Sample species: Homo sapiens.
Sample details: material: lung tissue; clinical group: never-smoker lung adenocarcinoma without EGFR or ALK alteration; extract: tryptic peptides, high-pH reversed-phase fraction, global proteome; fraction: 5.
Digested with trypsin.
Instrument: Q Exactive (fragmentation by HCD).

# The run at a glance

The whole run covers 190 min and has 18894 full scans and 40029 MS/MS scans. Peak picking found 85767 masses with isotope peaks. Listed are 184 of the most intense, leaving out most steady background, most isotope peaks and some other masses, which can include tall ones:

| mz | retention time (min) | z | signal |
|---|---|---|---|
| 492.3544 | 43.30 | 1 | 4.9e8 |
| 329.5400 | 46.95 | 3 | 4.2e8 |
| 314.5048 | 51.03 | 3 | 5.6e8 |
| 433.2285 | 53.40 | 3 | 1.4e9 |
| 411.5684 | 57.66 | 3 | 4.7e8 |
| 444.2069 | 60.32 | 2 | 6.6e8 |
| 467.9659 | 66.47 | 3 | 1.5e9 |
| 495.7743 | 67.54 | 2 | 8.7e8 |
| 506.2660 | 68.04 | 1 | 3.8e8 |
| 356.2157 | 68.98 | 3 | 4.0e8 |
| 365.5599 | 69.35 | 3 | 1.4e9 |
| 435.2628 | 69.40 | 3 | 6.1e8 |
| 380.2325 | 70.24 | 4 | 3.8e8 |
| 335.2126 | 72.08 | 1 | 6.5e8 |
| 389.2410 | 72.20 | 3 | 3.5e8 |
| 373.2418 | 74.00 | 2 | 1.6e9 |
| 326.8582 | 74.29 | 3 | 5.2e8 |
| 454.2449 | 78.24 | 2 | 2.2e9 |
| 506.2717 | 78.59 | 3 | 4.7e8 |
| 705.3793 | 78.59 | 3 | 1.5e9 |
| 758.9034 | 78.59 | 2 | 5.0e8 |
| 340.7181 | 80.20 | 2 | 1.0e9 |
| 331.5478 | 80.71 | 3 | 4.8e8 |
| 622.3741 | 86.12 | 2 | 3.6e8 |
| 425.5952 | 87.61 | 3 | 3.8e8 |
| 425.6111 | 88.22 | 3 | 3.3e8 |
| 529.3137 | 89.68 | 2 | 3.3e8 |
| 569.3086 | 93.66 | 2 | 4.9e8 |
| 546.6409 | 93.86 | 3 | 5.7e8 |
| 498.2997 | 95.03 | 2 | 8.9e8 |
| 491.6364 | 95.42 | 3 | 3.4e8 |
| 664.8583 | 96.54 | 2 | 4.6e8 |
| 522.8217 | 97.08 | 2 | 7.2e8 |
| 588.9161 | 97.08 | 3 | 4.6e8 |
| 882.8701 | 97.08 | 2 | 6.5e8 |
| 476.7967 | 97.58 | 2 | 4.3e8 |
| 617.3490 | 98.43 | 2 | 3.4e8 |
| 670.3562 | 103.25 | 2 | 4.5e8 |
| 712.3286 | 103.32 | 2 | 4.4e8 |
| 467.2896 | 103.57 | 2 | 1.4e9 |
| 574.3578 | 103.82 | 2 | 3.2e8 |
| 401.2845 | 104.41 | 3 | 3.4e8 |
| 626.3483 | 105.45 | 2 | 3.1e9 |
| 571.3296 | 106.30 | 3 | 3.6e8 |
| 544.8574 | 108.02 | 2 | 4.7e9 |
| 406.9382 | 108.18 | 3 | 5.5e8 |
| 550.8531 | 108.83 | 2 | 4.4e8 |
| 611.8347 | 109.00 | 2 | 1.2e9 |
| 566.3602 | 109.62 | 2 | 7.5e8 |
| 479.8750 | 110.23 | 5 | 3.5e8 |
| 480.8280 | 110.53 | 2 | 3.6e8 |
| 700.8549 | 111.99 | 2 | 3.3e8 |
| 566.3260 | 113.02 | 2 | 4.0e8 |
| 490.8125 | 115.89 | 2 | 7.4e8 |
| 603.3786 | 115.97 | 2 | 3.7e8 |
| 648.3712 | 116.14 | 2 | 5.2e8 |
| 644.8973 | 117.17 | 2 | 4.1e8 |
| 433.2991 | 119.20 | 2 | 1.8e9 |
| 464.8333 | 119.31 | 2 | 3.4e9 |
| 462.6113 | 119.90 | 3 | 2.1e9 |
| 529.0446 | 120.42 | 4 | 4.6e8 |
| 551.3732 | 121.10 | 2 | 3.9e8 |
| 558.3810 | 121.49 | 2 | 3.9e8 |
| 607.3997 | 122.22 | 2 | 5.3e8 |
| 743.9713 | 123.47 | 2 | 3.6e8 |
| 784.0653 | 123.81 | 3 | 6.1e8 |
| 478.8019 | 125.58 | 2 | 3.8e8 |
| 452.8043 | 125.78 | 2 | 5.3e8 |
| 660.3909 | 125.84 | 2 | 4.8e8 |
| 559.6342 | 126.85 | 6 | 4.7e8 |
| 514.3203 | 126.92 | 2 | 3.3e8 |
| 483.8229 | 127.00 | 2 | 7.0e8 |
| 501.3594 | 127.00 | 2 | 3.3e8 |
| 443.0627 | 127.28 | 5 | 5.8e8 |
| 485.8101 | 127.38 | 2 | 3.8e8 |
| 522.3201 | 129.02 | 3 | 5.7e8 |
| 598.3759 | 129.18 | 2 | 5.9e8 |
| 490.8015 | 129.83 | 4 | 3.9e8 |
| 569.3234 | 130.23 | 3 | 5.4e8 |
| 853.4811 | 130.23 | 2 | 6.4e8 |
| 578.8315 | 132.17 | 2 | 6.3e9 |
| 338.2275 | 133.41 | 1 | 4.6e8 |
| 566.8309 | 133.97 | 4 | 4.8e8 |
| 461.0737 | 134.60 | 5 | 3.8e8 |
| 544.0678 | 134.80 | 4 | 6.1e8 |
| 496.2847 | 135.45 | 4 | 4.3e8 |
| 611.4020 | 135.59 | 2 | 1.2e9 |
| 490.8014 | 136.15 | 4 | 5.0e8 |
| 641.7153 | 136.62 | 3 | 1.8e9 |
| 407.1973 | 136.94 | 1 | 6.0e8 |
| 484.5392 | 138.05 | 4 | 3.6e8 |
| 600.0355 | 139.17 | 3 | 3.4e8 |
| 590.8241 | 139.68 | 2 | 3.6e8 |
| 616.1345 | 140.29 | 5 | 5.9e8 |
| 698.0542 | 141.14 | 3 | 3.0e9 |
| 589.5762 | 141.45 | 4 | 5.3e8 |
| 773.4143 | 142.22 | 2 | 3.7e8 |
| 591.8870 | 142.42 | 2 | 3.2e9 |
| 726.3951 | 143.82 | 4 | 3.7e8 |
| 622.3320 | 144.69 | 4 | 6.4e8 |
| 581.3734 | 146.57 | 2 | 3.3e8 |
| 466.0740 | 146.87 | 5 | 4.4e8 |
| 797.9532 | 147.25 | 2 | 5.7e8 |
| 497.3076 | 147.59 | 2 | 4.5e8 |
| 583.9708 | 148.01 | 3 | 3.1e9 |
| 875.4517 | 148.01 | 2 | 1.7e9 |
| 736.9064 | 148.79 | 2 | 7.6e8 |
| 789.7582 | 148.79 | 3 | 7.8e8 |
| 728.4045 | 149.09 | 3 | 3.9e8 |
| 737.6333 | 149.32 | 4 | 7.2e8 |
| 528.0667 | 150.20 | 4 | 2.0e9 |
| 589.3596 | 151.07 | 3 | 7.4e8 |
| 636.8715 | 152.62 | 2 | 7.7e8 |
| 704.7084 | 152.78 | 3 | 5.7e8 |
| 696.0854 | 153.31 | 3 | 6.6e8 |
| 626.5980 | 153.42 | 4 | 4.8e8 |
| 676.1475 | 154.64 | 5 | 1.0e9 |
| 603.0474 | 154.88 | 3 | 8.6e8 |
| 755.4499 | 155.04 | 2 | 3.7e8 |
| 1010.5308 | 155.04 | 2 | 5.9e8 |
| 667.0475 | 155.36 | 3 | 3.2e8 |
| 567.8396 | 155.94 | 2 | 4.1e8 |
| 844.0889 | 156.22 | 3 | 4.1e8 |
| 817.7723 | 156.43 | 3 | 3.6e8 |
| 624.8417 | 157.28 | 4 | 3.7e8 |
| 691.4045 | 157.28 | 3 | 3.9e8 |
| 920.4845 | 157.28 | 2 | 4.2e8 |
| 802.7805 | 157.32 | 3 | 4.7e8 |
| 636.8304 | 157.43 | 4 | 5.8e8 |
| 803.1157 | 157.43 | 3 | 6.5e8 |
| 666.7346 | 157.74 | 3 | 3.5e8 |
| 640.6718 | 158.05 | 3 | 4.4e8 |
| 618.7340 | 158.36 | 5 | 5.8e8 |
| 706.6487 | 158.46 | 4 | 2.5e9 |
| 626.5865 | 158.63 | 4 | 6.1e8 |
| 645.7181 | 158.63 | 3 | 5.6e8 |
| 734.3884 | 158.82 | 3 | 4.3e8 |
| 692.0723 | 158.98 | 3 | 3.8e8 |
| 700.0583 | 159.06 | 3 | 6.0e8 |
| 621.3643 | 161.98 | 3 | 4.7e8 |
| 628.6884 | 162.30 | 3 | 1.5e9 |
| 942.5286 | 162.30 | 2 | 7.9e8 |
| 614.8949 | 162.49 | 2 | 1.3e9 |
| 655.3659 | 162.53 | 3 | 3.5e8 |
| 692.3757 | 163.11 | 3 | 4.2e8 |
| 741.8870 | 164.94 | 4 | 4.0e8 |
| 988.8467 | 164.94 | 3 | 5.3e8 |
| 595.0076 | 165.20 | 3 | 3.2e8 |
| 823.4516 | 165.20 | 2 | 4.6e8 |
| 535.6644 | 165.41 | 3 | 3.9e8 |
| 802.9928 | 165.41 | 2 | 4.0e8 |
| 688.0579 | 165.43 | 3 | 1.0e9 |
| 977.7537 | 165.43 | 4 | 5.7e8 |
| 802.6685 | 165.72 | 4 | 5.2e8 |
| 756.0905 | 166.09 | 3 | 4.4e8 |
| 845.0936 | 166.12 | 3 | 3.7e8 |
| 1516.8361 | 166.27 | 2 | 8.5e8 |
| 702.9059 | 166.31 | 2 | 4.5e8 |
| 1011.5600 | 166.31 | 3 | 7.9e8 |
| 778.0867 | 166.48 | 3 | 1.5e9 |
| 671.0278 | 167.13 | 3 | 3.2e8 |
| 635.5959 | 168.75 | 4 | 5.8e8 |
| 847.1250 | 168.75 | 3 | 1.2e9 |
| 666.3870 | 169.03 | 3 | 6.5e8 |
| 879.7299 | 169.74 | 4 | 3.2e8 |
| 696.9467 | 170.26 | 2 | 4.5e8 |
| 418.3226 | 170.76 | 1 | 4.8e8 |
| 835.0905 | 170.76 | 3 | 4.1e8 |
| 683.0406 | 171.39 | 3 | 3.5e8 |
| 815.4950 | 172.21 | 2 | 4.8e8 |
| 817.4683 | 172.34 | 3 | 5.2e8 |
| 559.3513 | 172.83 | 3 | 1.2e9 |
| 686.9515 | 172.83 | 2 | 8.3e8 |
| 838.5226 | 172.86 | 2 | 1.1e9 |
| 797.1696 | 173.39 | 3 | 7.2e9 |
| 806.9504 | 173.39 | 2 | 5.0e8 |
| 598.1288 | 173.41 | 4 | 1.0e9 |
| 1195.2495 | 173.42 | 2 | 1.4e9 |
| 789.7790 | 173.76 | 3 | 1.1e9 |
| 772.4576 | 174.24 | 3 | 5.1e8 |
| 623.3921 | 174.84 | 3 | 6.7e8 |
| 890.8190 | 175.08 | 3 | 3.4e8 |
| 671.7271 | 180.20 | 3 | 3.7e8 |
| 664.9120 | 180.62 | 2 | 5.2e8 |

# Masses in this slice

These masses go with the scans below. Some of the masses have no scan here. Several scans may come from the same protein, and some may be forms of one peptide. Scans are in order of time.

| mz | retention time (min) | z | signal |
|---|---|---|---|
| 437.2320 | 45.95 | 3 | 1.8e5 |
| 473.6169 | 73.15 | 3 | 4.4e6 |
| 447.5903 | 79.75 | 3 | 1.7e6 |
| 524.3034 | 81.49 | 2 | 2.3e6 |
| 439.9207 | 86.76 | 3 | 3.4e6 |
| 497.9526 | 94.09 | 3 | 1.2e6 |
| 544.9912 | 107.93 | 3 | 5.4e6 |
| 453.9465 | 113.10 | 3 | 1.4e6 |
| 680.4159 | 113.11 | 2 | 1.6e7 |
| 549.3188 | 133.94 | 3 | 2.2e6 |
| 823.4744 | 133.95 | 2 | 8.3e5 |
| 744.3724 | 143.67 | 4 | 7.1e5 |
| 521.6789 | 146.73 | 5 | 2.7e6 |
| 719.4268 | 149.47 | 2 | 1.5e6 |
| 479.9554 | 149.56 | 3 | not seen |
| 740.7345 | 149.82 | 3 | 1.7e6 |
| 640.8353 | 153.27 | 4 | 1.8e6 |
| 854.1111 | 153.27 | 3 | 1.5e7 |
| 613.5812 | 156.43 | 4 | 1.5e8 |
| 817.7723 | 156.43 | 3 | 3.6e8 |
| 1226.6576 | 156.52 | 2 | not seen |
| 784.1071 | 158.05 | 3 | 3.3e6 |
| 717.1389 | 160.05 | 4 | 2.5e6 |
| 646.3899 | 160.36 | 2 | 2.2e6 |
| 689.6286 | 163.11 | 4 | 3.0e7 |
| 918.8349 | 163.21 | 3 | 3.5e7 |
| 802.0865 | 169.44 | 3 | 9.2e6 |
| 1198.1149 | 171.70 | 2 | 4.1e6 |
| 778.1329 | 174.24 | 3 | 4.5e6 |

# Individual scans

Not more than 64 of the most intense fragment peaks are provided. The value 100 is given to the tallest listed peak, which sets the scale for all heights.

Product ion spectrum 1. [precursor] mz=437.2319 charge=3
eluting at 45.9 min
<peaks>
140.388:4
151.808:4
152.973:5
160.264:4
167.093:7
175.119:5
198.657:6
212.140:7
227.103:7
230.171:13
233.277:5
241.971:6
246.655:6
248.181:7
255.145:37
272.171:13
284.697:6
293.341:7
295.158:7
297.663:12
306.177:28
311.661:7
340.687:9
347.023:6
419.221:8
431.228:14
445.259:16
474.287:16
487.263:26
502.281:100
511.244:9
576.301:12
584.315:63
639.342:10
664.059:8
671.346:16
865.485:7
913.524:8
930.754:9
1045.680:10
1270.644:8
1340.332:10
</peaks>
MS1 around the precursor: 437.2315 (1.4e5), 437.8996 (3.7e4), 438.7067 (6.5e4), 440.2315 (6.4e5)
Fragment ions: 175.119 y(1) | 272.171 y(2) | 487.263 y(4) | 584.315 y(5) | 671.346 y(6) | 445.259 b(2) | 502.281 b(3) | 639.342 b(4) | 255.145 y(2)-17 | 311.661 b(4)-17^2 | 511.244 b(8)-17^2 | 474.287 a(3) | 431.228 parent-18^3 | 230.171 whole tag
Potential peptides:
1. [TMT6plex]-TNGHSPSQPR [99%]

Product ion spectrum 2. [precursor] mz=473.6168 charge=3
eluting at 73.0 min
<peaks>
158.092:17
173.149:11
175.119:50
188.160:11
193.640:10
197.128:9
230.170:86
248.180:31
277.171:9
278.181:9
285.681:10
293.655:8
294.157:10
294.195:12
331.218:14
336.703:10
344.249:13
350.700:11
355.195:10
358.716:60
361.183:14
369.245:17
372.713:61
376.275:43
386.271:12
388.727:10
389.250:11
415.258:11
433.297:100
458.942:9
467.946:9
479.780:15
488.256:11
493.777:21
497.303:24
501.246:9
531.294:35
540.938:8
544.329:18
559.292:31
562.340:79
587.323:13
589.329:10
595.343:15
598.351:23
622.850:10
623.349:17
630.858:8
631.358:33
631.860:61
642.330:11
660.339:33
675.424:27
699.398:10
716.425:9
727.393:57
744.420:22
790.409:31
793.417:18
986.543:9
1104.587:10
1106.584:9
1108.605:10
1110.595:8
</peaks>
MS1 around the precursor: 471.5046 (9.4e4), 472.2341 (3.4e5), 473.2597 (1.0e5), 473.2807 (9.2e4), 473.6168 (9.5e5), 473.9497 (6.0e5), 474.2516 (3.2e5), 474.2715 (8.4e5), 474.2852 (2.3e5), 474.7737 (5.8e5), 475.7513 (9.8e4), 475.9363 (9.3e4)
Fragment ions: 376.275 y(1) | 433.297 y(2) | 562.340 y(3) | 675.424 y(4) | 386.271 b(1) | 193.640 b(1)^2 | 744.420 b(4) | 372.713 b(4)^2 | 986.543 b(6) | 493.777 b(6)^2 | 544.329 y(3)-18 | 497.303 b(2)-17 | 598.351 b(3)-17 | 727.393 b(4)-17 | 716.425 a(4) | 467.946 parent-17^3 | 230.170 whole tag
Potential peptides:
1. [TMT6plex]-RQTEIEGK[TMT6plex] [99%]

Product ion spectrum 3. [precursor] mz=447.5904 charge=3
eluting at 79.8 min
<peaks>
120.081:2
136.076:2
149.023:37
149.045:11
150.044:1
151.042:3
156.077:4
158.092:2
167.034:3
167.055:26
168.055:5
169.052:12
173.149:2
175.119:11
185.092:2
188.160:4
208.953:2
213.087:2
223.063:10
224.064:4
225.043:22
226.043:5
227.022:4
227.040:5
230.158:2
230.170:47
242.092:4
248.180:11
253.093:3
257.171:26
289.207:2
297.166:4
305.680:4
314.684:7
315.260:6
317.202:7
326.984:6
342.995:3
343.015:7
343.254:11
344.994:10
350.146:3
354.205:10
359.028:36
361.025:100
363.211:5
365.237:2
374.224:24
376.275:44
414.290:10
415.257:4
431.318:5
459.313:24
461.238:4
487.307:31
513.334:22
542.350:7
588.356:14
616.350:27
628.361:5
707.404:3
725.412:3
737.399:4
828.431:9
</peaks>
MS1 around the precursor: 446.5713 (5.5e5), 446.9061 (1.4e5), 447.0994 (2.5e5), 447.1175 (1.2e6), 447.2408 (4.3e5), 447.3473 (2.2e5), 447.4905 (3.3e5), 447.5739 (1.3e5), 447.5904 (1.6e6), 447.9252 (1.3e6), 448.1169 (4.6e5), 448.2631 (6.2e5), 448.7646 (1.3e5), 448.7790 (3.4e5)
Fragment ions: 376.275 y(1) | 513.334 y(2) | 257.171 y(2)^2 | 628.361 y(3) | 314.684 y(3)^2 | 725.412 y(4) | 363.211 y(4)^2 | 317.202 b(1) | 374.224 b(2) | 487.307 b(3) | 616.350 b(4) | 828.431 b(6) | 305.680 y(3)-18^2 | 707.404 y(4)-18 | 354.205 y(4)-18^2 | 289.207 a(1) | 459.313 a(3) | 588.356 a(4) | 350.146 int PDH | 230.170 whole tag
Potential peptides:
1. [TMT6plex]-SGLEPDHK[TMT6plex] [99%]

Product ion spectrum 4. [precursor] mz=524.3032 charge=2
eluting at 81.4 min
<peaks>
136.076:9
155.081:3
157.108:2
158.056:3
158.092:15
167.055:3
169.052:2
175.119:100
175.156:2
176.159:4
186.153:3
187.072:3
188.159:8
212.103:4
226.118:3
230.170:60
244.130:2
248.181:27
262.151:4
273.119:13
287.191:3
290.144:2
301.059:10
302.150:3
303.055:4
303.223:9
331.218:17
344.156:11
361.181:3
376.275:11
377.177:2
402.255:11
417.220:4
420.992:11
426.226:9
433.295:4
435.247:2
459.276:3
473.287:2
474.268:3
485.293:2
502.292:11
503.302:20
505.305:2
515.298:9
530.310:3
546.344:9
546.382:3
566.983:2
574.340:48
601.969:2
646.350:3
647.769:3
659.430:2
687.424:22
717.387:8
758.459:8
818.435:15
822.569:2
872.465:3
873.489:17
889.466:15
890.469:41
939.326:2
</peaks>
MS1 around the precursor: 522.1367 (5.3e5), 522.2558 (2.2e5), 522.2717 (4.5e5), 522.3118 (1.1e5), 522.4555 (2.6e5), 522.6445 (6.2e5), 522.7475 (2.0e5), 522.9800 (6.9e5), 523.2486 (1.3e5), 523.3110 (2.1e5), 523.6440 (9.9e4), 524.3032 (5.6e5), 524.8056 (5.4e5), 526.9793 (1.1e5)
Fragment ions: 175.119 y(1) | 290.144 y(2) | 361.181 y(3) | 474.268 y(4) | 646.350 y(6) | 717.387 y(7) | 331.218 b(1) | 402.255 b(2) | 503.302 b(3) | 574.340 b(4) | 687.424 b(5) | 758.459 b(6) | 873.489 b(7) | 157.108 y(1)-18 | 158.092 y(1)-17 | 273.119 y(2)-17 | 344.156 y(3)-17 | 485.293 b(3)-18 | 303.223 a(1) | 546.344 a(4) | 659.430 a(5) | 515.298 parent-18^2 | 187.072 int AD | 226.118 int ATA-18 | 244.130 int ATA | 230.170 whole tag
Potential peptides:
1. [TMT6plex]-TATALADR [99%]

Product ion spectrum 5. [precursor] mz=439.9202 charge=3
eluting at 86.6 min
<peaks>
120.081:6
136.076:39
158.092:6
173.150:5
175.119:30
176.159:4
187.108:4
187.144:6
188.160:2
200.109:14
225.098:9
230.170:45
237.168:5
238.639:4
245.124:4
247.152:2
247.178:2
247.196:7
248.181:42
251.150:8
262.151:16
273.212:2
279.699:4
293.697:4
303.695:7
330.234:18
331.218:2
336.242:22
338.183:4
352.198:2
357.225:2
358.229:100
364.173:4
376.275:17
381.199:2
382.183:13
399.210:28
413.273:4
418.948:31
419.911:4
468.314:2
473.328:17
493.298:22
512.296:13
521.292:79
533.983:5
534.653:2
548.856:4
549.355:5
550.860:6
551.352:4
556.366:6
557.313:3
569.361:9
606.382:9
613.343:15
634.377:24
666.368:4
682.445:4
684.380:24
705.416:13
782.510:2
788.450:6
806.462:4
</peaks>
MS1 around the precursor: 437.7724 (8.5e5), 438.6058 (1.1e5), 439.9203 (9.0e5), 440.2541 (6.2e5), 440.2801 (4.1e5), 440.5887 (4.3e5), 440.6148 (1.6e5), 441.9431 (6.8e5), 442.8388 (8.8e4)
Fragment ions: 175.119 y(1) | 262.151 y(2) | 399.210 y(3) | 200.109 y(3)^2 | 512.296 y(4) | 613.343 y(5) | 684.380 y(6) | 358.229 b(1) | 521.292 b(2) | 634.377 b(3) | 705.416 b(4) | 806.462 b(5) | 158.092 y(1)-17 | 245.124 y(2)-17 | 381.199 y(3)-18 | 382.183 y(3)-17 | 666.368 y(6)-18 | 788.450 b(5)-18 | 330.234 a(1) | 493.298 a(2) | 606.382 a(3) | 225.098 int HS | 251.150 int IH | 338.183 int IHS | 352.198 int TIH | 136.076 immonium Y | 230.170 whole tag
Potential peptides:
1. [TMT6plex]-QYIATIHSR [99%]

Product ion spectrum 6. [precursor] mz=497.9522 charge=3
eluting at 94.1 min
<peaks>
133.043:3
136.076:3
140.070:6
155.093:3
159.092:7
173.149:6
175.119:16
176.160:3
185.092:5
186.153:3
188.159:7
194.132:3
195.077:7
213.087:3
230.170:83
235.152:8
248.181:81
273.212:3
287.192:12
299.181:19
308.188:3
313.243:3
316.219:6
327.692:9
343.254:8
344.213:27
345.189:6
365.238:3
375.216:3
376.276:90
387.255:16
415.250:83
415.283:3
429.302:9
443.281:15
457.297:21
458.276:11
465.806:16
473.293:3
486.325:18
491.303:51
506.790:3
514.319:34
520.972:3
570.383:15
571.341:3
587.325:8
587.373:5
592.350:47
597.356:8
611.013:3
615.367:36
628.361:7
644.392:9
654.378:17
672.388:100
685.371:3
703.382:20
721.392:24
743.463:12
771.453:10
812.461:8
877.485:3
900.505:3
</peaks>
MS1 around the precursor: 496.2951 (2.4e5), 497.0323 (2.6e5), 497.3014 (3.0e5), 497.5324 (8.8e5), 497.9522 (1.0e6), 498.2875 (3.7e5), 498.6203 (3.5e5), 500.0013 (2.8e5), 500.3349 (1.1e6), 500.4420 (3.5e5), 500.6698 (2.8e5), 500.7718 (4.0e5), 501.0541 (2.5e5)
Fragment ions: 376.276 y(1) | 491.303 y(2) | 592.350 y(3) | 721.392 y(4) | 877.485 y(6) | 287.192 b(1) | 415.250 b(2) | 514.319 b(3) | 615.367 b(4) | 672.388 b(5) | 771.453 b(6) | 900.505 b(7) | 473.293 y(2)-18 | 703.382 y(4)-18 | 597.356 b(4)-18 | 654.378 b(5)-18 | 387.255 a(2) | 486.325 a(3) | 587.373 a(4) | 644.392 a(5) | 743.463 a(6) | 230.170 whole tag
Potential peptides:
1. [TMT6plex]-GQVTGVETDK[TMT6plex] [99%]

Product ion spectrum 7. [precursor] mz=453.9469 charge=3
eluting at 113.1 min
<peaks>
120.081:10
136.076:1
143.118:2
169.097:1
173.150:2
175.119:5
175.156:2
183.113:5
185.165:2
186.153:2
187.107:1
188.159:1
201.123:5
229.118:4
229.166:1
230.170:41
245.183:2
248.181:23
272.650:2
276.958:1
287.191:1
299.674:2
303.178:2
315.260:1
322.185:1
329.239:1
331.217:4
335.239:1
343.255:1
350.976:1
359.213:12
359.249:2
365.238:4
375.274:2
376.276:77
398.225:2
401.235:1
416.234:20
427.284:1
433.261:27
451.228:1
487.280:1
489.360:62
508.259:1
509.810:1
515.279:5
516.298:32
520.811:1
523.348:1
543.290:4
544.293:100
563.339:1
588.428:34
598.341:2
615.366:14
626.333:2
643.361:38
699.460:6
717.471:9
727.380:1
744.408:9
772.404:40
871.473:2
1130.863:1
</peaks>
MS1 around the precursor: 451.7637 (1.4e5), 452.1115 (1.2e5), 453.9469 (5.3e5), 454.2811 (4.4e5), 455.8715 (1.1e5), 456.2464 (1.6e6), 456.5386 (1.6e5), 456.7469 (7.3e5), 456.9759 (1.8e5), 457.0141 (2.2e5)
Fragment ions: 376.276 y(1) | 489.360 y(2) | 245.183 y(2)^2 | 588.428 y(3) | 717.471 y(4) | 359.213 b(1) | 416.234 b(2) | 544.293 b(3) | 643.361 b(4) | 772.404 b(5) | 871.473 b(6) | 359.249 y(1)-17 | 699.460 y(4)-18 | 398.225 b(2)-18 | 626.333 b(4)-17 | 331.217 a(1) | 516.298 a(3) | 615.366 a(4) | 744.408 a(5) | 201.123 int VE-28 | 229.118 int VE | 230.170 whole tag
Potential peptides:
1. [TMT6plex]-EGQVEVLK[TMT6plex] [99%]

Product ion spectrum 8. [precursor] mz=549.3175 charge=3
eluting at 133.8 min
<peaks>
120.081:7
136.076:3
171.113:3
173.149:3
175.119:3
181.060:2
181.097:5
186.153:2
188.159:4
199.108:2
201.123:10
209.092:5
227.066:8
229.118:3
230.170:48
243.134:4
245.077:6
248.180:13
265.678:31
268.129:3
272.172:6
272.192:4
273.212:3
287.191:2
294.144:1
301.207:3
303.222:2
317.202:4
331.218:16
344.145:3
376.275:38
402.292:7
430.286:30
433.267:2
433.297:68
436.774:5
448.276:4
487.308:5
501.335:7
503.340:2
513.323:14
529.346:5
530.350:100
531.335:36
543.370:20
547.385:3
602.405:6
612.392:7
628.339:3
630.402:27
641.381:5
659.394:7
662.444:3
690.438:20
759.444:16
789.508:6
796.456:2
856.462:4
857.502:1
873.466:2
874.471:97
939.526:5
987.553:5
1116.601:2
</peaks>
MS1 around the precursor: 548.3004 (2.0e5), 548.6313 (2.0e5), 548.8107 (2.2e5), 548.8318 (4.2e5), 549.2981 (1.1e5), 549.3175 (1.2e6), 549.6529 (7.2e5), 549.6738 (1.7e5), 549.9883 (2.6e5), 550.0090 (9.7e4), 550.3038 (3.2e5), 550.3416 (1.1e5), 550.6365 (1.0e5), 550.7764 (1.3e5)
Fragment ions: 376.275 y(1) | 433.297 y(2) | 530.350 y(3) | 265.678 y(3)^2 | 659.394 y(4) | 331.218 b(1) | 430.286 b(2) | 531.335 b(3) | 630.402 b(4) | 759.444 b(5) | 874.471 b(6) | 987.553 b(7) | 1116.601 b(8) | 641.381 y(4)-18 | 513.323 b(3)-18 | 612.392 b(4)-18 | 856.462 b(6)-18 | 303.222 a(1) | 402.292 a(2) | 503.340 a(3) | 602.405 a(4) | 201.123 int VT | 227.066 int ED-18 | 229.118 int VE | 243.134 int LE | 245.077 int ED | 344.145 int VED | 230.170 whole tag
Potential peptides:
1. [TMT6plex]-TVTVEDLEPGK[TMT6plex] [99%]

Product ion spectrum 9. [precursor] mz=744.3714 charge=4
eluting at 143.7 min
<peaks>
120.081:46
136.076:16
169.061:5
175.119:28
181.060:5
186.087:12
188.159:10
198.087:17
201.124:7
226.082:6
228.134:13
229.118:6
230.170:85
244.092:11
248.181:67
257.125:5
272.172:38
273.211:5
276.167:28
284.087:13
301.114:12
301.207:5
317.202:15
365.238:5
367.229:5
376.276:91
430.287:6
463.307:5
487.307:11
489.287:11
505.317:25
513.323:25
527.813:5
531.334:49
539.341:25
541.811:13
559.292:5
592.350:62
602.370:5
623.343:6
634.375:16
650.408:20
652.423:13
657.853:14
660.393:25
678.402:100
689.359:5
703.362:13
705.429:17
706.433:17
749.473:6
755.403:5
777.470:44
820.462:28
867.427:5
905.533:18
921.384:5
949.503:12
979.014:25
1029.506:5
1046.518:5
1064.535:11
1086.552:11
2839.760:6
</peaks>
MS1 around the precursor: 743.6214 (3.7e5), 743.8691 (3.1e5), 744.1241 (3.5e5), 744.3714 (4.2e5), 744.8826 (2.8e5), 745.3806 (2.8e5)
Fragment ions: 376.276 y(1) | 505.317 y(2) | 592.350 y(3) | 705.429 y(4) | 820.462 y(5) | 949.503 y(6) | 1064.535 y(7) | 317.202 b(1) | 430.287 b(2) | 531.334 b(3) | 678.402 b(4) | 777.470 b(5) | 905.533 b(6) | 487.307 y(2)-18 | 1046.518 y(7)-18 | 513.323 b(3)-18 | 660.393 b(4)-18 | 650.408 a(4) | 749.473 a(5) | 186.087 int GQ | 201.124 int IS | 228.134 int VQ | 229.118 int DL | 244.092 int QD | 257.125 int QAG | 301.114 int GQD | 120.081 immonium F | 230.170 whole tag | 706.433 y(4)+i
Potential peptides:
1. [TMT6plex]-SLTFVQAGQDLEENM[Oxidation]DEDISEK[TMT6plex] selected as M+2 [95%]

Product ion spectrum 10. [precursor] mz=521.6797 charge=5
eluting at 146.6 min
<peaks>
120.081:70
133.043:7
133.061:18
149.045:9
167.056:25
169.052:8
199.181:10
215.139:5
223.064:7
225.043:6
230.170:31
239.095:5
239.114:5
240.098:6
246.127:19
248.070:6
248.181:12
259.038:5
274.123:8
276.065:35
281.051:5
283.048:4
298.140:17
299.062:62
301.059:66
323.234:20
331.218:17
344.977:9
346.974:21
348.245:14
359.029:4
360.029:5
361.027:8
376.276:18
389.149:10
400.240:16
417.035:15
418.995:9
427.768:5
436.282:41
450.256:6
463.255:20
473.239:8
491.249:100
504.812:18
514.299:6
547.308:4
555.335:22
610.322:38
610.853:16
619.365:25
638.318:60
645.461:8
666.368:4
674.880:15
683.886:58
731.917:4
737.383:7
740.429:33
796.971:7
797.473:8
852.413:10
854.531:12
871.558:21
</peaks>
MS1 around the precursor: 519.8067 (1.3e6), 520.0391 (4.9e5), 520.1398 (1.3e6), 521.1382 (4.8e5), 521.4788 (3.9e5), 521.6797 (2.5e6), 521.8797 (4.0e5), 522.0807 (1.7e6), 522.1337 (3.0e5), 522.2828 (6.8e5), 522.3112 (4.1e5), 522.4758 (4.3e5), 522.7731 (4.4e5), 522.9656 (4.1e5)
Fragment ions: 376.276 y(1) | 645.461 y(3) | 323.234 y(3)^2 | 871.558 y(5) | 436.282 y(5)^2 | 504.812 y(6)^2 | 555.335 y(7)^2 | 619.365 y(8)^2 | 683.886 y(9)^2 | 740.429 y(10)^2 | 796.971 y(11)^2 | 331.218 b(1) | 491.249 b(2) | 638.318 b(3) | 737.383 b(4) | 852.413 b(5) | 854.531 y(5)-17 | 427.768 y(5)-17^2 | 610.853 y(8)-17^2 | 674.880 y(9)-18^2 | 731.917 y(10)-17^2 | 473.239 b(2)-18 | 463.255 a(2) | 610.322 a(3) | 239.114 int TH | 246.127 int C[Carbamidomethyl]L-28 | 248.070 int DC[Carbamidomethyl]-28 | 274.123 int C[Carbamidomethyl]L | 276.065 int DC[Carbamidomethyl] | 389.149 int DC[Carbamidomethyl]L | 120.081 immonium F | 133.043 immonium C(cam) | 230.170 whole tag | 797.473 y(11)^2+i
Potential peptides:
1. [TMT6plex]-TC[Carbamidomethyl]FVDC[Carbamidomethyl]LIEQTHPEIRK[TMT6plex] [99%]

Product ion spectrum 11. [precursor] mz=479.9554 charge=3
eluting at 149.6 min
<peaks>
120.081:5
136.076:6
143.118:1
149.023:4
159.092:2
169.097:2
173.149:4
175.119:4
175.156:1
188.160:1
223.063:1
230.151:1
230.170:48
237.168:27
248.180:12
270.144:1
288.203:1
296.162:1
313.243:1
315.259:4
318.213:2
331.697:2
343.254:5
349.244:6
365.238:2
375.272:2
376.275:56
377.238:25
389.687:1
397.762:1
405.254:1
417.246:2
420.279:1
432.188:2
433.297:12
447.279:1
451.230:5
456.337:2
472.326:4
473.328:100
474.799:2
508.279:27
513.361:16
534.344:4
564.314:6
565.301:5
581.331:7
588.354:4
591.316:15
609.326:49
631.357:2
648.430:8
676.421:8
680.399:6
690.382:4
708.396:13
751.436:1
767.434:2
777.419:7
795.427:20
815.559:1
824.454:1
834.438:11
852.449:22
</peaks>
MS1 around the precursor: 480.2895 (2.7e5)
Fragment ions: 376.275 y(1) | 473.328 y(2) | 237.168 y(2)^2 | 377.238 b(1) | 508.279 b(2) | 609.326 b(3) | 708.396 b(4) | 795.427 b(5) | 852.449 b(6) | 591.316 b(3)-18 | 690.382 b(4)-18 | 777.419 b(5)-18 | 834.438 b(6)-18 | 349.244 a(1) | 581.331 a(3) | 680.399 a(4) | 767.434 a(5) | 824.454 a(6) | 120.081 immonium F | 230.170 whole tag
Potential peptides:
1. [TMT6plex]-FMTVSGLPK[TMT6plex] [99%]

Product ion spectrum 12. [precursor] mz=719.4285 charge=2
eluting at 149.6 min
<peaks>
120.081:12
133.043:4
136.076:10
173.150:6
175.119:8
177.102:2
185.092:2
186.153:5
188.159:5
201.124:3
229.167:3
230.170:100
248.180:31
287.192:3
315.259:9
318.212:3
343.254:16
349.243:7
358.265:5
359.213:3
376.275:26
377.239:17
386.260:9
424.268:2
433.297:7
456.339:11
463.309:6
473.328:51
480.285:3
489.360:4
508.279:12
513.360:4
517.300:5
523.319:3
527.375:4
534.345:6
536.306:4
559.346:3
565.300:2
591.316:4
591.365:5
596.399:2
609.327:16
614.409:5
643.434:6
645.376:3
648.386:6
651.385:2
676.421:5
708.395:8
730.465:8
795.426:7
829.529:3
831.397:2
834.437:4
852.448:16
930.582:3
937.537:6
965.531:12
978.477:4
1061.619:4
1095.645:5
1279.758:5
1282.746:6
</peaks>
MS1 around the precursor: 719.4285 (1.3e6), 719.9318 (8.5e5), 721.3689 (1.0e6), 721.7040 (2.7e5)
The same neutral mass as scan 11, at another charge and at about the same time. Recurring here: that scan's b(1), b(2), b(3), b(4), b(5), b(6), y(1) and y(2).
Fragment ions: 376.275 y(1) | 473.328 y(2) | 643.434 y(4) | 730.465 y(5) | 829.529 y(6) | 930.582 y(7) | 1061.619 y(8) | 377.239 b(1) | 508.279 b(2) | 609.327 b(3) | 708.395 b(4) | 795.426 b(5) | 852.448 b(6) | 965.531 b(7) | 358.265 y(1)-18 | 591.316 b(3)-18 | 834.437 b(6)-18 | 349.243 a(1) | 480.285 a(2) | 937.537 a(7) | 120.081 immonium F | 230.170 whole tag
Potential peptides:
1. [TMT6plex]-FMTVSGLPK[TMT6plex] [99%]
Probable second peptide in the scan: [TMT6plex]-LIASYC[Carbamidomethyl]NVGDIEGASK[TMT6plex] (3+, m/z 719.05): 456.339 b(2) | 463.309 y(2) | 527.375 b(3) | 534.345 y(3) | 591.365 y(4) | 614.409 b(4)

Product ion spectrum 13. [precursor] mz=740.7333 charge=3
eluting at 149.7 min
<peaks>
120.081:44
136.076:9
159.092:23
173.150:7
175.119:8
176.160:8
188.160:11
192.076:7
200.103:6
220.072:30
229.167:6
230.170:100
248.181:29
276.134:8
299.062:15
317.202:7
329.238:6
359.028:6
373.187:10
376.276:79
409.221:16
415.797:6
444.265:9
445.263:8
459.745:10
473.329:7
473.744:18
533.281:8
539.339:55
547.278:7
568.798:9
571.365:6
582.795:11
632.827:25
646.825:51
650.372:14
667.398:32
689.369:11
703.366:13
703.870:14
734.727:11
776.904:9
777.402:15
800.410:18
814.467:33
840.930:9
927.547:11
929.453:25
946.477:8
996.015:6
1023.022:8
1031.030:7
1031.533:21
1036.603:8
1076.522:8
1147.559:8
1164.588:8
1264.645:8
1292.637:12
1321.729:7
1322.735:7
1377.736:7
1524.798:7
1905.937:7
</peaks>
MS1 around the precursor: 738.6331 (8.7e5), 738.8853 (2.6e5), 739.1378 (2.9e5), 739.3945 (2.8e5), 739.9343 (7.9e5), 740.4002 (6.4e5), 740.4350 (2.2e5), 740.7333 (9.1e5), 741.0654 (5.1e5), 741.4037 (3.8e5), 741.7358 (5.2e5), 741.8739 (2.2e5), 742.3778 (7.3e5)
Fragment ions: 376.276 y(1) | 539.339 y(2) | 667.398 y(3) | 814.467 y(4) | 927.547 y(5) | 317.202 b(1) | 445.263 b(2) | 409.221 b(5)^2 | 946.477 b(6) | 473.744 b(6)^2 | 547.278 b(7)^2 | 1164.588 b(8) | 582.795 b(8)^2 | 1292.637 b(9) | 646.825 b(9)^2 | 703.366 b(10)^2 | 776.904 b(11)^2 | 840.930 b(12)^2 | 650.372 y(3)-17 | 800.410 b(5)-17 | 929.453 b(6)-17 | 1076.522 b(7)-17 | 1147.559 b(8)-17 | 1264.645 a(9) | 734.727 parent-17^3 | 200.103 int AQ | 276.134 int FQ | 120.081 immonium F | 136.076 immonium Y | 230.170 whole tag | 703.870 b(10)^2+i | 777.402 b(11)^2+i
Potential peptides:
1. [TMT6plex]-SQTRDEFAQLFQYK[TMT6plex] selected as M+1 [99%]

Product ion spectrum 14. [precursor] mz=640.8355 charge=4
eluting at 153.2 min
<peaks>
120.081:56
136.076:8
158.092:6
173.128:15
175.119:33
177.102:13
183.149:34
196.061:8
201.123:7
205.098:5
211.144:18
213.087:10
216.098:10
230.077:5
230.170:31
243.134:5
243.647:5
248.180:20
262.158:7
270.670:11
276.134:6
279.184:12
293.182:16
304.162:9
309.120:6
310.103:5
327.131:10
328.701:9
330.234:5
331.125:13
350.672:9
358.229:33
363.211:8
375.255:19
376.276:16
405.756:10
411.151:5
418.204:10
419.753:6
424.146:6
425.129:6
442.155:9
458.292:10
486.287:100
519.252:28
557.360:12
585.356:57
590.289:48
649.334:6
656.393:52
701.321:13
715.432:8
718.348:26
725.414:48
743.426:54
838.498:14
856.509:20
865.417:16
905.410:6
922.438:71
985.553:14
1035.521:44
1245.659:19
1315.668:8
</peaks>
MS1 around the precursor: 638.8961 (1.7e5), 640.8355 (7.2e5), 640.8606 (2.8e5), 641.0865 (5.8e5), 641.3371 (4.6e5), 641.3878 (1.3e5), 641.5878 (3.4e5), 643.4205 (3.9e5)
Fragment ions: 175.119 y(1) | 304.162 y(2) | 418.204 y(3) | 519.252 y(4) | 590.289 y(5) | 718.348 y(6) | 865.417 y(7) | 922.438 y(8) | 1035.521 y(9) | 1245.659 y(11) | 358.229 b(1) | 486.287 b(2) | 585.356 b(3) | 656.393 b(4) | 743.426 b(5) | 856.509 b(6) | 985.553 b(7) | 1315.668 b(10) | 158.092 y(1)-17 | 701.321 y(6)-17 | 350.672 y(6)-18^2 | 905.410 y(8)-17 | 725.414 b(5)-18 | 838.498 b(6)-18 | 330.234 a(1) | 458.292 a(2) | 557.360 a(3) | 715.432 a(5) | 173.128 int SL-28 | 177.102 int GF-28 | 183.149 int PI-28 | 201.123 int SL | 205.098 int GF | 211.144 int PI | 213.087 int DP | 216.098 int TN | 230.077 int ND | 243.134 int LE | 276.134 int FQ | 327.131 int NDP | 331.125 int TND | 120.081 immonium F | 230.170 whole tag
Potential peptides:
1. [TMT6plex]-QQVASLETNDPILGFQATNER [99%]

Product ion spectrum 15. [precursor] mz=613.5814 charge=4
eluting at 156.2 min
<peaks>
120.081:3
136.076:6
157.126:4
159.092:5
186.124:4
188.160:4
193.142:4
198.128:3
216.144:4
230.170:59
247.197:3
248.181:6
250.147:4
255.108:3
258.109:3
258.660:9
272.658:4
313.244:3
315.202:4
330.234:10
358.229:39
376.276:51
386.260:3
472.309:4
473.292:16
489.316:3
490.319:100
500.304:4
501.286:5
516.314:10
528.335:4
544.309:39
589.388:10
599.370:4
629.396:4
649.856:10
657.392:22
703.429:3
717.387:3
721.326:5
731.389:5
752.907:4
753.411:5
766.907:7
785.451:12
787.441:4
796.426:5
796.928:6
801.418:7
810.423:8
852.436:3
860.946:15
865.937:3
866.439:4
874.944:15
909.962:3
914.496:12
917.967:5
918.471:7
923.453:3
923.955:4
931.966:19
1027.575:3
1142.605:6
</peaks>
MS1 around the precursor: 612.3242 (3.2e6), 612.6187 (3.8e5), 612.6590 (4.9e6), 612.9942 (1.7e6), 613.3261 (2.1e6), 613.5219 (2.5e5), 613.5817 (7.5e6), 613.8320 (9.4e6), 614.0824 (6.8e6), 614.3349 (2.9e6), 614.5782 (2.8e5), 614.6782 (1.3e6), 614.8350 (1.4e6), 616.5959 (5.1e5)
Fragment ions: 376.276 y(1) | 490.319 y(2) | 589.388 y(3) | 703.429 y(4) | 358.229 b(1) | 544.309 b(2) | 657.392 b(3) | 785.451 b(4) | 914.496 b(5) | 1027.575 b(6) | 1142.605 b(7) | 649.856 b(8)^2 | 731.389 b(9)^2 | 766.907 b(10)^2 | 810.423 b(11)^2 | 874.944 b(12)^2 | 931.966 b(13)^2 | 472.309 y(2)-18 | 473.292 y(2)-17 | 801.418 b(11)-18^2 | 865.937 b(12)-18^2 | 866.439 b(12)-17^2 | 923.453 b(13)-17^2 | 330.234 a(1) | 516.314 a(2) | 629.396 a(3) | 258.109 int QE | 136.076 immonium Y | 159.092 immonium W | 230.170 whole tag | 923.955 b(13)-17^2+i
Potential peptides:
1. [TMT6plex]-QWLQEIDRYASENVNK[TMT6plex] [99%]

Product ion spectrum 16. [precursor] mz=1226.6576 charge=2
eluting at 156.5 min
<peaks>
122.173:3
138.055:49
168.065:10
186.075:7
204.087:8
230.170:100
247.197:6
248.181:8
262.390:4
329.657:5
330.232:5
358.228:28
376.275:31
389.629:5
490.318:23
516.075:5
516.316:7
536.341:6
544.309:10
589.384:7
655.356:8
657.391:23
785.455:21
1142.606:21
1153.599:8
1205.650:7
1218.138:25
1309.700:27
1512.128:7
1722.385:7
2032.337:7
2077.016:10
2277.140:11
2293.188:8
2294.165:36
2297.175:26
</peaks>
Fragment ions: 376.275 y(1) | 490.318 y(2) | 589.384 y(3) | 1153.599 y(8) | 1309.700 y(9) | 655.356 y(9)^2 | 358.228 b(1) | 544.309 b(2) | 657.391 b(3) | 785.455 b(4) | 1142.606 b(7) | 330.232 a(1) | 516.316 a(2) | 230.170 whole tag
Potential peptides:
1. [TMT6plex]-QWLQEIDRYASENVNK[TMT6plex] selected as M+1 [99%]

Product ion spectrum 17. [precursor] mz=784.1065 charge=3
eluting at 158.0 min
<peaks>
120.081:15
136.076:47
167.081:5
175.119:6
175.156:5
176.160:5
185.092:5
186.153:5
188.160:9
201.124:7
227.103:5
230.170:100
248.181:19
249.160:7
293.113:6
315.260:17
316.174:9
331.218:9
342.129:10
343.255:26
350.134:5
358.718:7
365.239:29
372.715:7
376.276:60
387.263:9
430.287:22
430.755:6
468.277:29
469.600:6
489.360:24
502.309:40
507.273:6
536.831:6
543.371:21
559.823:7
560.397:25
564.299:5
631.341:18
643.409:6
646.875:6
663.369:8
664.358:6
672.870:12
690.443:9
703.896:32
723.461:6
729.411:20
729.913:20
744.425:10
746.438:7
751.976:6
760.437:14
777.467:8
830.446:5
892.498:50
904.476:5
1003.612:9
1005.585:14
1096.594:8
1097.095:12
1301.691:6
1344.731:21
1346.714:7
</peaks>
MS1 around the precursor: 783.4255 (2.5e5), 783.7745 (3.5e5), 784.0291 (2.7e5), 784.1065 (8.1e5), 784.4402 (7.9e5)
Fragment ions: 376.276 y(1) | 387.263 y(4)^2 | 1003.612 y(6) | 502.309 y(6)^2 | 559.823 y(7)^2 | 1344.731 y(9) | 672.870 y(9)^2 | 729.411 y(10)^2 | 830.446 y(12)^2 | 343.255 b(1) | 430.287 b(2) | 543.371 b(3) | 690.443 b(4) | 777.467 b(5) | 892.498 b(6) | 1005.585 b(7) | 1346.714 b(10) | 643.409 y(3)-17 | 664.358 y(9)-17^2 | 315.260 a(1) | 201.124 int SL | 227.103 int PE | 342.129 int PED | 350.134 int FSD | 120.081 immonium F | 230.170 whole tag | 729.913 y(10)^2+i
Potential peptides:
1. [TMT6plex]-LSLFSDLPEDTELQRK[TMT6plex] selected as M+1 [99%]

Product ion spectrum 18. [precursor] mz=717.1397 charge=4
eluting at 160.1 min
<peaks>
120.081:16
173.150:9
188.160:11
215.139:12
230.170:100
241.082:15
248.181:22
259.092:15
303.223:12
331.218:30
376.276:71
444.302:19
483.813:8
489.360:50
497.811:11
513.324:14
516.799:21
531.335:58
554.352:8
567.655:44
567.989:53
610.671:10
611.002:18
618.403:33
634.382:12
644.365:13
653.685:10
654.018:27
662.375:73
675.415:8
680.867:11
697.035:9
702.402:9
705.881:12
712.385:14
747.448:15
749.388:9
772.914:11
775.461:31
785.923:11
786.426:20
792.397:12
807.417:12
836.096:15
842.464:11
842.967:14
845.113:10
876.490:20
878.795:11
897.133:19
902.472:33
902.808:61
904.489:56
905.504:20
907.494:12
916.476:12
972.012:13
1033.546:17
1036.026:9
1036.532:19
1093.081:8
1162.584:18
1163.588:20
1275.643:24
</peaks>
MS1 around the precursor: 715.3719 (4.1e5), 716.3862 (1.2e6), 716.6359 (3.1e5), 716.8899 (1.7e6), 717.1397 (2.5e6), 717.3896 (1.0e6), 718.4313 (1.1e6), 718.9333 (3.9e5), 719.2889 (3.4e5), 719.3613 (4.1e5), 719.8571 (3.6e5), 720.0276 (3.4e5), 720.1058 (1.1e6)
Fragment ions: 376.276 y(1) | 489.360 y(2) | 618.403 y(3) | 747.448 y(4) | 876.490 y(5) | 516.799 y(6)^2 | 680.867 y(9)^2 | 567.655 y(12)^3 | 610.671 y(13)^3 | 653.685 y(14)^3 | 331.218 b(1) | 444.302 b(2) | 531.335 b(3) | 662.375 b(4) | 775.461 b(5) | 1033.546 b(7) | 1162.584 b(8) | 785.923 y(11)-17^2 | 1036.026 y(15)-17^2 | 513.324 b(3)-18 | 644.365 b(4)-18 | 303.223 a(1) | 634.382 a(4) | 241.082 int EE-18 | 259.092 int EE | 230.170 whole tag | 567.989 y(12)^3+i | 611.002 y(13)^3+i | 654.018 y(14)^3+i | 786.426 y(11)-17^2+i | 1036.532 y(15)-17^2+i | 1163.588 b(8)+i
Potential peptides:
1. [TMT6plex]-TLSMIEEEIRAAQEREEELK[TMT6plex] selected as M+3 [99%]

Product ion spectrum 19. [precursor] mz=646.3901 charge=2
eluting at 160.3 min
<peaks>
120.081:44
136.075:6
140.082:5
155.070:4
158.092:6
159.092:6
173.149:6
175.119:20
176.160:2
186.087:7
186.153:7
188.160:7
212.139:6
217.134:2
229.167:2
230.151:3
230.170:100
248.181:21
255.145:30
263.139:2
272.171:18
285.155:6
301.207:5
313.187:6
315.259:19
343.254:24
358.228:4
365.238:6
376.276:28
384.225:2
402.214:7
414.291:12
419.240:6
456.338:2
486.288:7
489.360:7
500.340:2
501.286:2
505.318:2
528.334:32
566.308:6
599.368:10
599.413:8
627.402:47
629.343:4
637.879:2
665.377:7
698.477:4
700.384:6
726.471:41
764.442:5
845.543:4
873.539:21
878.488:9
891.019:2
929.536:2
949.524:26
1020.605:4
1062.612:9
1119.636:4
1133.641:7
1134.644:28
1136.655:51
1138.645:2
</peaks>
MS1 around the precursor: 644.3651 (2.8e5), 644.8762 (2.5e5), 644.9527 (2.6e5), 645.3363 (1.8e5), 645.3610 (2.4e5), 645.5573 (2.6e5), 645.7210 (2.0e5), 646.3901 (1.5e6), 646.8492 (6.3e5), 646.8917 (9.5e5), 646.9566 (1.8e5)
Fragment ions: 175.119 y(1) | 272.171 y(2) | 419.240 y(3) | 566.308 y(4) | 665.377 y(5) | 764.442 y(6) | 878.488 y(7) | 949.524 y(8) | 343.254 b(1) | 414.291 b(2) | 528.334 b(3) | 627.402 b(4) | 726.471 b(5) | 873.539 b(6) | 1020.605 b(7) | 158.092 y(1)-17 | 255.145 y(2)-17 | 402.214 y(3)-17 | 315.259 a(1) | 500.340 a(3) | 698.477 a(5) | 845.543 a(6) | 637.879 parent-17^2 | 186.087 int AN | 285.155 int ANV | 313.187 int NVV | 384.225 int ANVV | 120.081 immonium F | 230.170 whole tag
Potential peptides:
1. [TMT6plex]-LANVVFFPR [99%]

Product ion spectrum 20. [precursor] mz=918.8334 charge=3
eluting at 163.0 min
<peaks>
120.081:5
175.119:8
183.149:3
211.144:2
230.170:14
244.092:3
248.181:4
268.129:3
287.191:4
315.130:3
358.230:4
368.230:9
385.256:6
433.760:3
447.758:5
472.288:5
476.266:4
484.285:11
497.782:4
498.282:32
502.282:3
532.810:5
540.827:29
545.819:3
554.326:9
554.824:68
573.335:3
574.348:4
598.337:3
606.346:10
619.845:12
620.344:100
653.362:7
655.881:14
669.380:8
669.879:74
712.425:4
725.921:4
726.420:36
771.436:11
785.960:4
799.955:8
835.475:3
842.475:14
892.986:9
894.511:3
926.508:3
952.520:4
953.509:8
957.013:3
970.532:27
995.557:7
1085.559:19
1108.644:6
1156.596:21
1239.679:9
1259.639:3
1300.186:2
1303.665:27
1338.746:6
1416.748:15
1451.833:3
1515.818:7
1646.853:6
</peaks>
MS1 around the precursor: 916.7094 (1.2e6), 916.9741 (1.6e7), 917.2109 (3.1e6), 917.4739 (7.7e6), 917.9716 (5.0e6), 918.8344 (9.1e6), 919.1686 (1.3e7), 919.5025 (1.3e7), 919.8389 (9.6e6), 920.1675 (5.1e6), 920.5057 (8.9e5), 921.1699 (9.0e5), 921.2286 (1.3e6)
Fragment ions: nothing assigned
Potential peptides: no reliable match

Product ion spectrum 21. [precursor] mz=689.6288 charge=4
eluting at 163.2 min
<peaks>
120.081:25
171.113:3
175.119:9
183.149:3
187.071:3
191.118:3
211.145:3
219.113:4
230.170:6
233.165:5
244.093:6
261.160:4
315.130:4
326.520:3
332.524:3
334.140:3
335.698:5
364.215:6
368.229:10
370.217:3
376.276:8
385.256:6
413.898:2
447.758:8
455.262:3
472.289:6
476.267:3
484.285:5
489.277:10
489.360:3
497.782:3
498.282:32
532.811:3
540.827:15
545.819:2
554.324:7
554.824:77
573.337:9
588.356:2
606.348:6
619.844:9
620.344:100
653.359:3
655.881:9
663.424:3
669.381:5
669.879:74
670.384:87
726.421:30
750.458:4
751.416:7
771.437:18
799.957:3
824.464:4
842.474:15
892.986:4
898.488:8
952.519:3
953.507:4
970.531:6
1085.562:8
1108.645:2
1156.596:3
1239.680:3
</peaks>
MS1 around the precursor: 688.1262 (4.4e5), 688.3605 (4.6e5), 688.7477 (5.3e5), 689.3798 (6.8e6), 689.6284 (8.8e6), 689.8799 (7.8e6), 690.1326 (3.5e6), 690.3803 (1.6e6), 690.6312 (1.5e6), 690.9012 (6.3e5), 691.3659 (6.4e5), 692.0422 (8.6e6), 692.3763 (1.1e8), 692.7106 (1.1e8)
Fragment ions: nothing assigned
Potential peptides: no reliable match

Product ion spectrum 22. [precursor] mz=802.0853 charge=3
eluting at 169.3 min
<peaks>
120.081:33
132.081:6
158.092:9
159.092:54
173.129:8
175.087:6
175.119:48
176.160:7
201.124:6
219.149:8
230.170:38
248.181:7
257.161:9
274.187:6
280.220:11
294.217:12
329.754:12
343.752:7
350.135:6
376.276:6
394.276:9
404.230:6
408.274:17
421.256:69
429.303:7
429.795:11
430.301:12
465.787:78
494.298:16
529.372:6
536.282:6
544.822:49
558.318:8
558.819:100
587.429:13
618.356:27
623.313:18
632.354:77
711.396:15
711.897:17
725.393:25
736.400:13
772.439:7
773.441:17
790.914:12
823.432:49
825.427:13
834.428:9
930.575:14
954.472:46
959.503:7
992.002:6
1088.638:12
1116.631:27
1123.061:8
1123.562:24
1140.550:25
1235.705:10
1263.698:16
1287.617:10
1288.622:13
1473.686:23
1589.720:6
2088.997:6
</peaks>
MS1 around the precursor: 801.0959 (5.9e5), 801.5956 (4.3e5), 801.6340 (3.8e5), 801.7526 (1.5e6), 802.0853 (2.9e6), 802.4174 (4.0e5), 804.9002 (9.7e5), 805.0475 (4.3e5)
Fragment ions: 175.119 y(1) | 274.187 y(2) | 421.256 y(3) | 536.282 y(4) | 623.313 y(5) | 736.400 y(6) | 823.432 y(7) | 954.472 y(8) | 1140.550 y(9) | 1287.617 y(10) | 1473.686 y(12) | 587.429 b(1) | 294.217 b(1)^2 | 343.752 b(2)^2 | 408.274 b(3)^2 | 930.575 b(4) | 465.787 b(4)^2 | 494.298 b(5)^2 | 1116.631 b(6) | 558.819 b(6)^2 | 1263.698 b(7) | 632.354 b(7)^2 | 725.393 b(8)^2 | 790.914 b(9)^2 | 834.428 b(10)^2 | 992.002 b(13)^2 | 158.092 y(1)-17 | 257.161 y(2)-17 | 404.230 y(3)-17 | 825.427 b(10)-18^2 | 1088.638 a(6) | 1235.705 a(7) | 173.129 int SL-28 | 201.124 int SL | 350.135 int SDF | 120.081 immonium F | 159.092 immonium W | 230.170 whole tag | 1288.622 y(10)+i
Potential peptides:
1. [TMT6plex]-K[TMT6plex]VEDGEFWMSLSDFVR selected as M+1 [99%]

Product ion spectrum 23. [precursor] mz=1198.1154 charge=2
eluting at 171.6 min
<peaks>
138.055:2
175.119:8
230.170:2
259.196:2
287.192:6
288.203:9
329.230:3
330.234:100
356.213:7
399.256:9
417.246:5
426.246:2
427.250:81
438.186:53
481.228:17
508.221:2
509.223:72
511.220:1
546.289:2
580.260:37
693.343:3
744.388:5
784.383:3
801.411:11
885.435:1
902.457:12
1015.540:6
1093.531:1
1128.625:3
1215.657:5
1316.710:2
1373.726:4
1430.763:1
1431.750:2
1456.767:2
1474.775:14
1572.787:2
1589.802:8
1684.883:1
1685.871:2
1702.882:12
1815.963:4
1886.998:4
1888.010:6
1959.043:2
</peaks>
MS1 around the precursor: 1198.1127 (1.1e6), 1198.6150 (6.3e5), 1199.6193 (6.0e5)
Fragment ions: 175.119 y(1) | 288.203 y(2) | 417.246 y(3) | 546.289 y(4) | 744.388 y(6) | 801.411 y(7) | 902.457 y(8) | 1015.540 y(9) | 1128.625 y(10) | 1215.657 y(11) | 1316.710 y(12) | 1373.726 y(13) | 1474.775 y(14) | 1589.802 y(15) | 1702.882 y(16) | 1815.963 y(17) | 1886.998 y(18) | 287.192 b(1) | 438.186 b(2) | 509.223 b(3) | 580.260 b(4) | 693.343 b(5) | 784.383 y(7)-17 | 885.435 y(8)-17 | 1456.767 y(14)-18 | 1572.787 y(15)-17 | 1684.883 y(16)-18 | 1685.871 y(16)-17 | 259.196 a(1) | 481.228 a(3) | 230.170 whole tag | 1888.010 y(18)+i
Potential peptides:
1. [TMT6plex]-GC[Trioxidation]AAILDTGTSLITGPTEEIR [90%]

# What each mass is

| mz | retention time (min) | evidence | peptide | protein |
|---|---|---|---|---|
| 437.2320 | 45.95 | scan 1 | [TMT6plex]-TNGHSPSQPR | PALM2AKAP2 |
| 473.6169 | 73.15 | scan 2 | [TMT6plex]-RQTEIEGK[TMT6plex] | PALM2AKAP2 |
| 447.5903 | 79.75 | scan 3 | [TMT6plex]-SGLEPDHK[TMT6plex] | TNXB |
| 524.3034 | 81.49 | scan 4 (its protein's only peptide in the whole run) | [TMT6plex]-TATALADR | TPRN (rests on one peptide) |
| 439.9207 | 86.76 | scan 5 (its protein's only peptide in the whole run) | [TMT6plex]-QYIATIHSR | NUP205 (rests on one peptide) |
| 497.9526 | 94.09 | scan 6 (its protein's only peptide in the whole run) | [TMT6plex]-GQVTGVETDK[TMT6plex] | PDPR (rests on one peptide) |
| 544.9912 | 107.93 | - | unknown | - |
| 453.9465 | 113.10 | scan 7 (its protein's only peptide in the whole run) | [TMT6plex]-EGQVEVLK[TMT6plex] | CAVIN1 (rests on one peptide) |
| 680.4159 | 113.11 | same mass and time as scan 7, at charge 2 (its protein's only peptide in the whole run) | [TMT6plex]-EGQVEVLK[TMT6plex] | CAVIN1 (rests on one peptide) |
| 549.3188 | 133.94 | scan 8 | [TMT6plex]-TVTVEDLEPGK[TMT6plex] | TNXB |
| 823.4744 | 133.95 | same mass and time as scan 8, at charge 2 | [TMT6plex]-TVTVEDLEPGK[TMT6plex] | TNXB |
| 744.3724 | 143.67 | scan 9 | [TMT6plex]-SLTFVQAGQDLEENM[Oxidation]DEDISEK[TMT6plex] selected as M+2 | NUDCD1 |
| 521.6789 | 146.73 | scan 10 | [TMT6plex]-TC[Carbamidomethyl]FVDC[Carbamidomethyl]LIEQTHPEIRK[TMT6plex] | EFTUD2 |
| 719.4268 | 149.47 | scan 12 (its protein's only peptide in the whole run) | [TMT6plex]-FMTVSGLPK[TMT6plex] | CXCL17 (rests on one peptide) |
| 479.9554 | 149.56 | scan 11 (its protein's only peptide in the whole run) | [TMT6plex]-FMTVSGLPK[TMT6plex] | CXCL17 (rests on one peptide) |
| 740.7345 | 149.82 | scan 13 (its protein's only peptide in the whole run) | [TMT6plex]-SQTRDEFAQLFQYK[TMT6plex] selected as M+1 | ATG9A (rests on one peptide) |
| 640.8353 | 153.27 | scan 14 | [TMT6plex]-QQVASLETNDPILGFQATNER | NUDCD1 |
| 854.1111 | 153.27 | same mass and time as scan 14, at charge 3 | [TMT6plex]-QQVASLETNDPILGFQATNER | NUDCD1 |
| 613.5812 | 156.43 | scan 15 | [TMT6plex]-QWLQEIDRYASENVNK[TMT6plex] | RAB1B (or a close relative) |
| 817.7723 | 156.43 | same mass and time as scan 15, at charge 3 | [TMT6plex]-QWLQEIDRYASENVNK[TMT6plex] | RAB1B (or a close relative) |
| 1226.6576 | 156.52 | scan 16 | [TMT6plex]-QWLQEIDRYASENVNK[TMT6plex] selected as M+1 | RAB1B (or a close relative) |
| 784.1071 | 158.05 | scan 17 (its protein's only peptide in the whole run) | [TMT6plex]-LSLFSDLPEDTELQRK[TMT6plex] selected as M+1 | RTKN (rests on one peptide) |
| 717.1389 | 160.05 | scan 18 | [TMT6plex]-TLSMIEEEIRAAQEREEELK[TMT6plex] selected as M+3 | PALM2AKAP2 |
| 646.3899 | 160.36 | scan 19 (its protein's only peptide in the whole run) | [TMT6plex]-LANVVFFPR | PDGFD (rests on one peptide) |
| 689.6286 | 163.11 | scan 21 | unknown | - |
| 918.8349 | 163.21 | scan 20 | unknown | - |
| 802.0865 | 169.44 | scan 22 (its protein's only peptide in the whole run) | [TMT6plex]-K[TMT6plex]VEDGEFWMSLSDFVR selected as M+1 | CAPN8 (rests on one peptide) |
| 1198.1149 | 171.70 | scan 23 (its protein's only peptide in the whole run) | [TMT6plex]-GC[Trioxidation]AAILDTGTSLITGPTEEIR | NAPSA (rests on one peptide) |
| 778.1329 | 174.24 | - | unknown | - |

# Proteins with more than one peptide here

- Scans 1, 2 and 18: 3 peptides of PALM2-AKAP2 fusion protein (PALM2AKAP2, Q9Y2D5). These scans cover residues 20-27, 362-371 and 949-968 of its 1103 residues.
- Scans 3 and 8: 2 peptides of Tenascin-X (TNXB, P22105). These scans cover residues 2043-2050 and 3501-3511 of its 4244 residues.
- Scans 9 and 14: 2 peptides of NudC domain-containing protein 1 (NUDCD1, Q96RS6). These scans cover residues 251-272 and 545-565 of its 583 residues.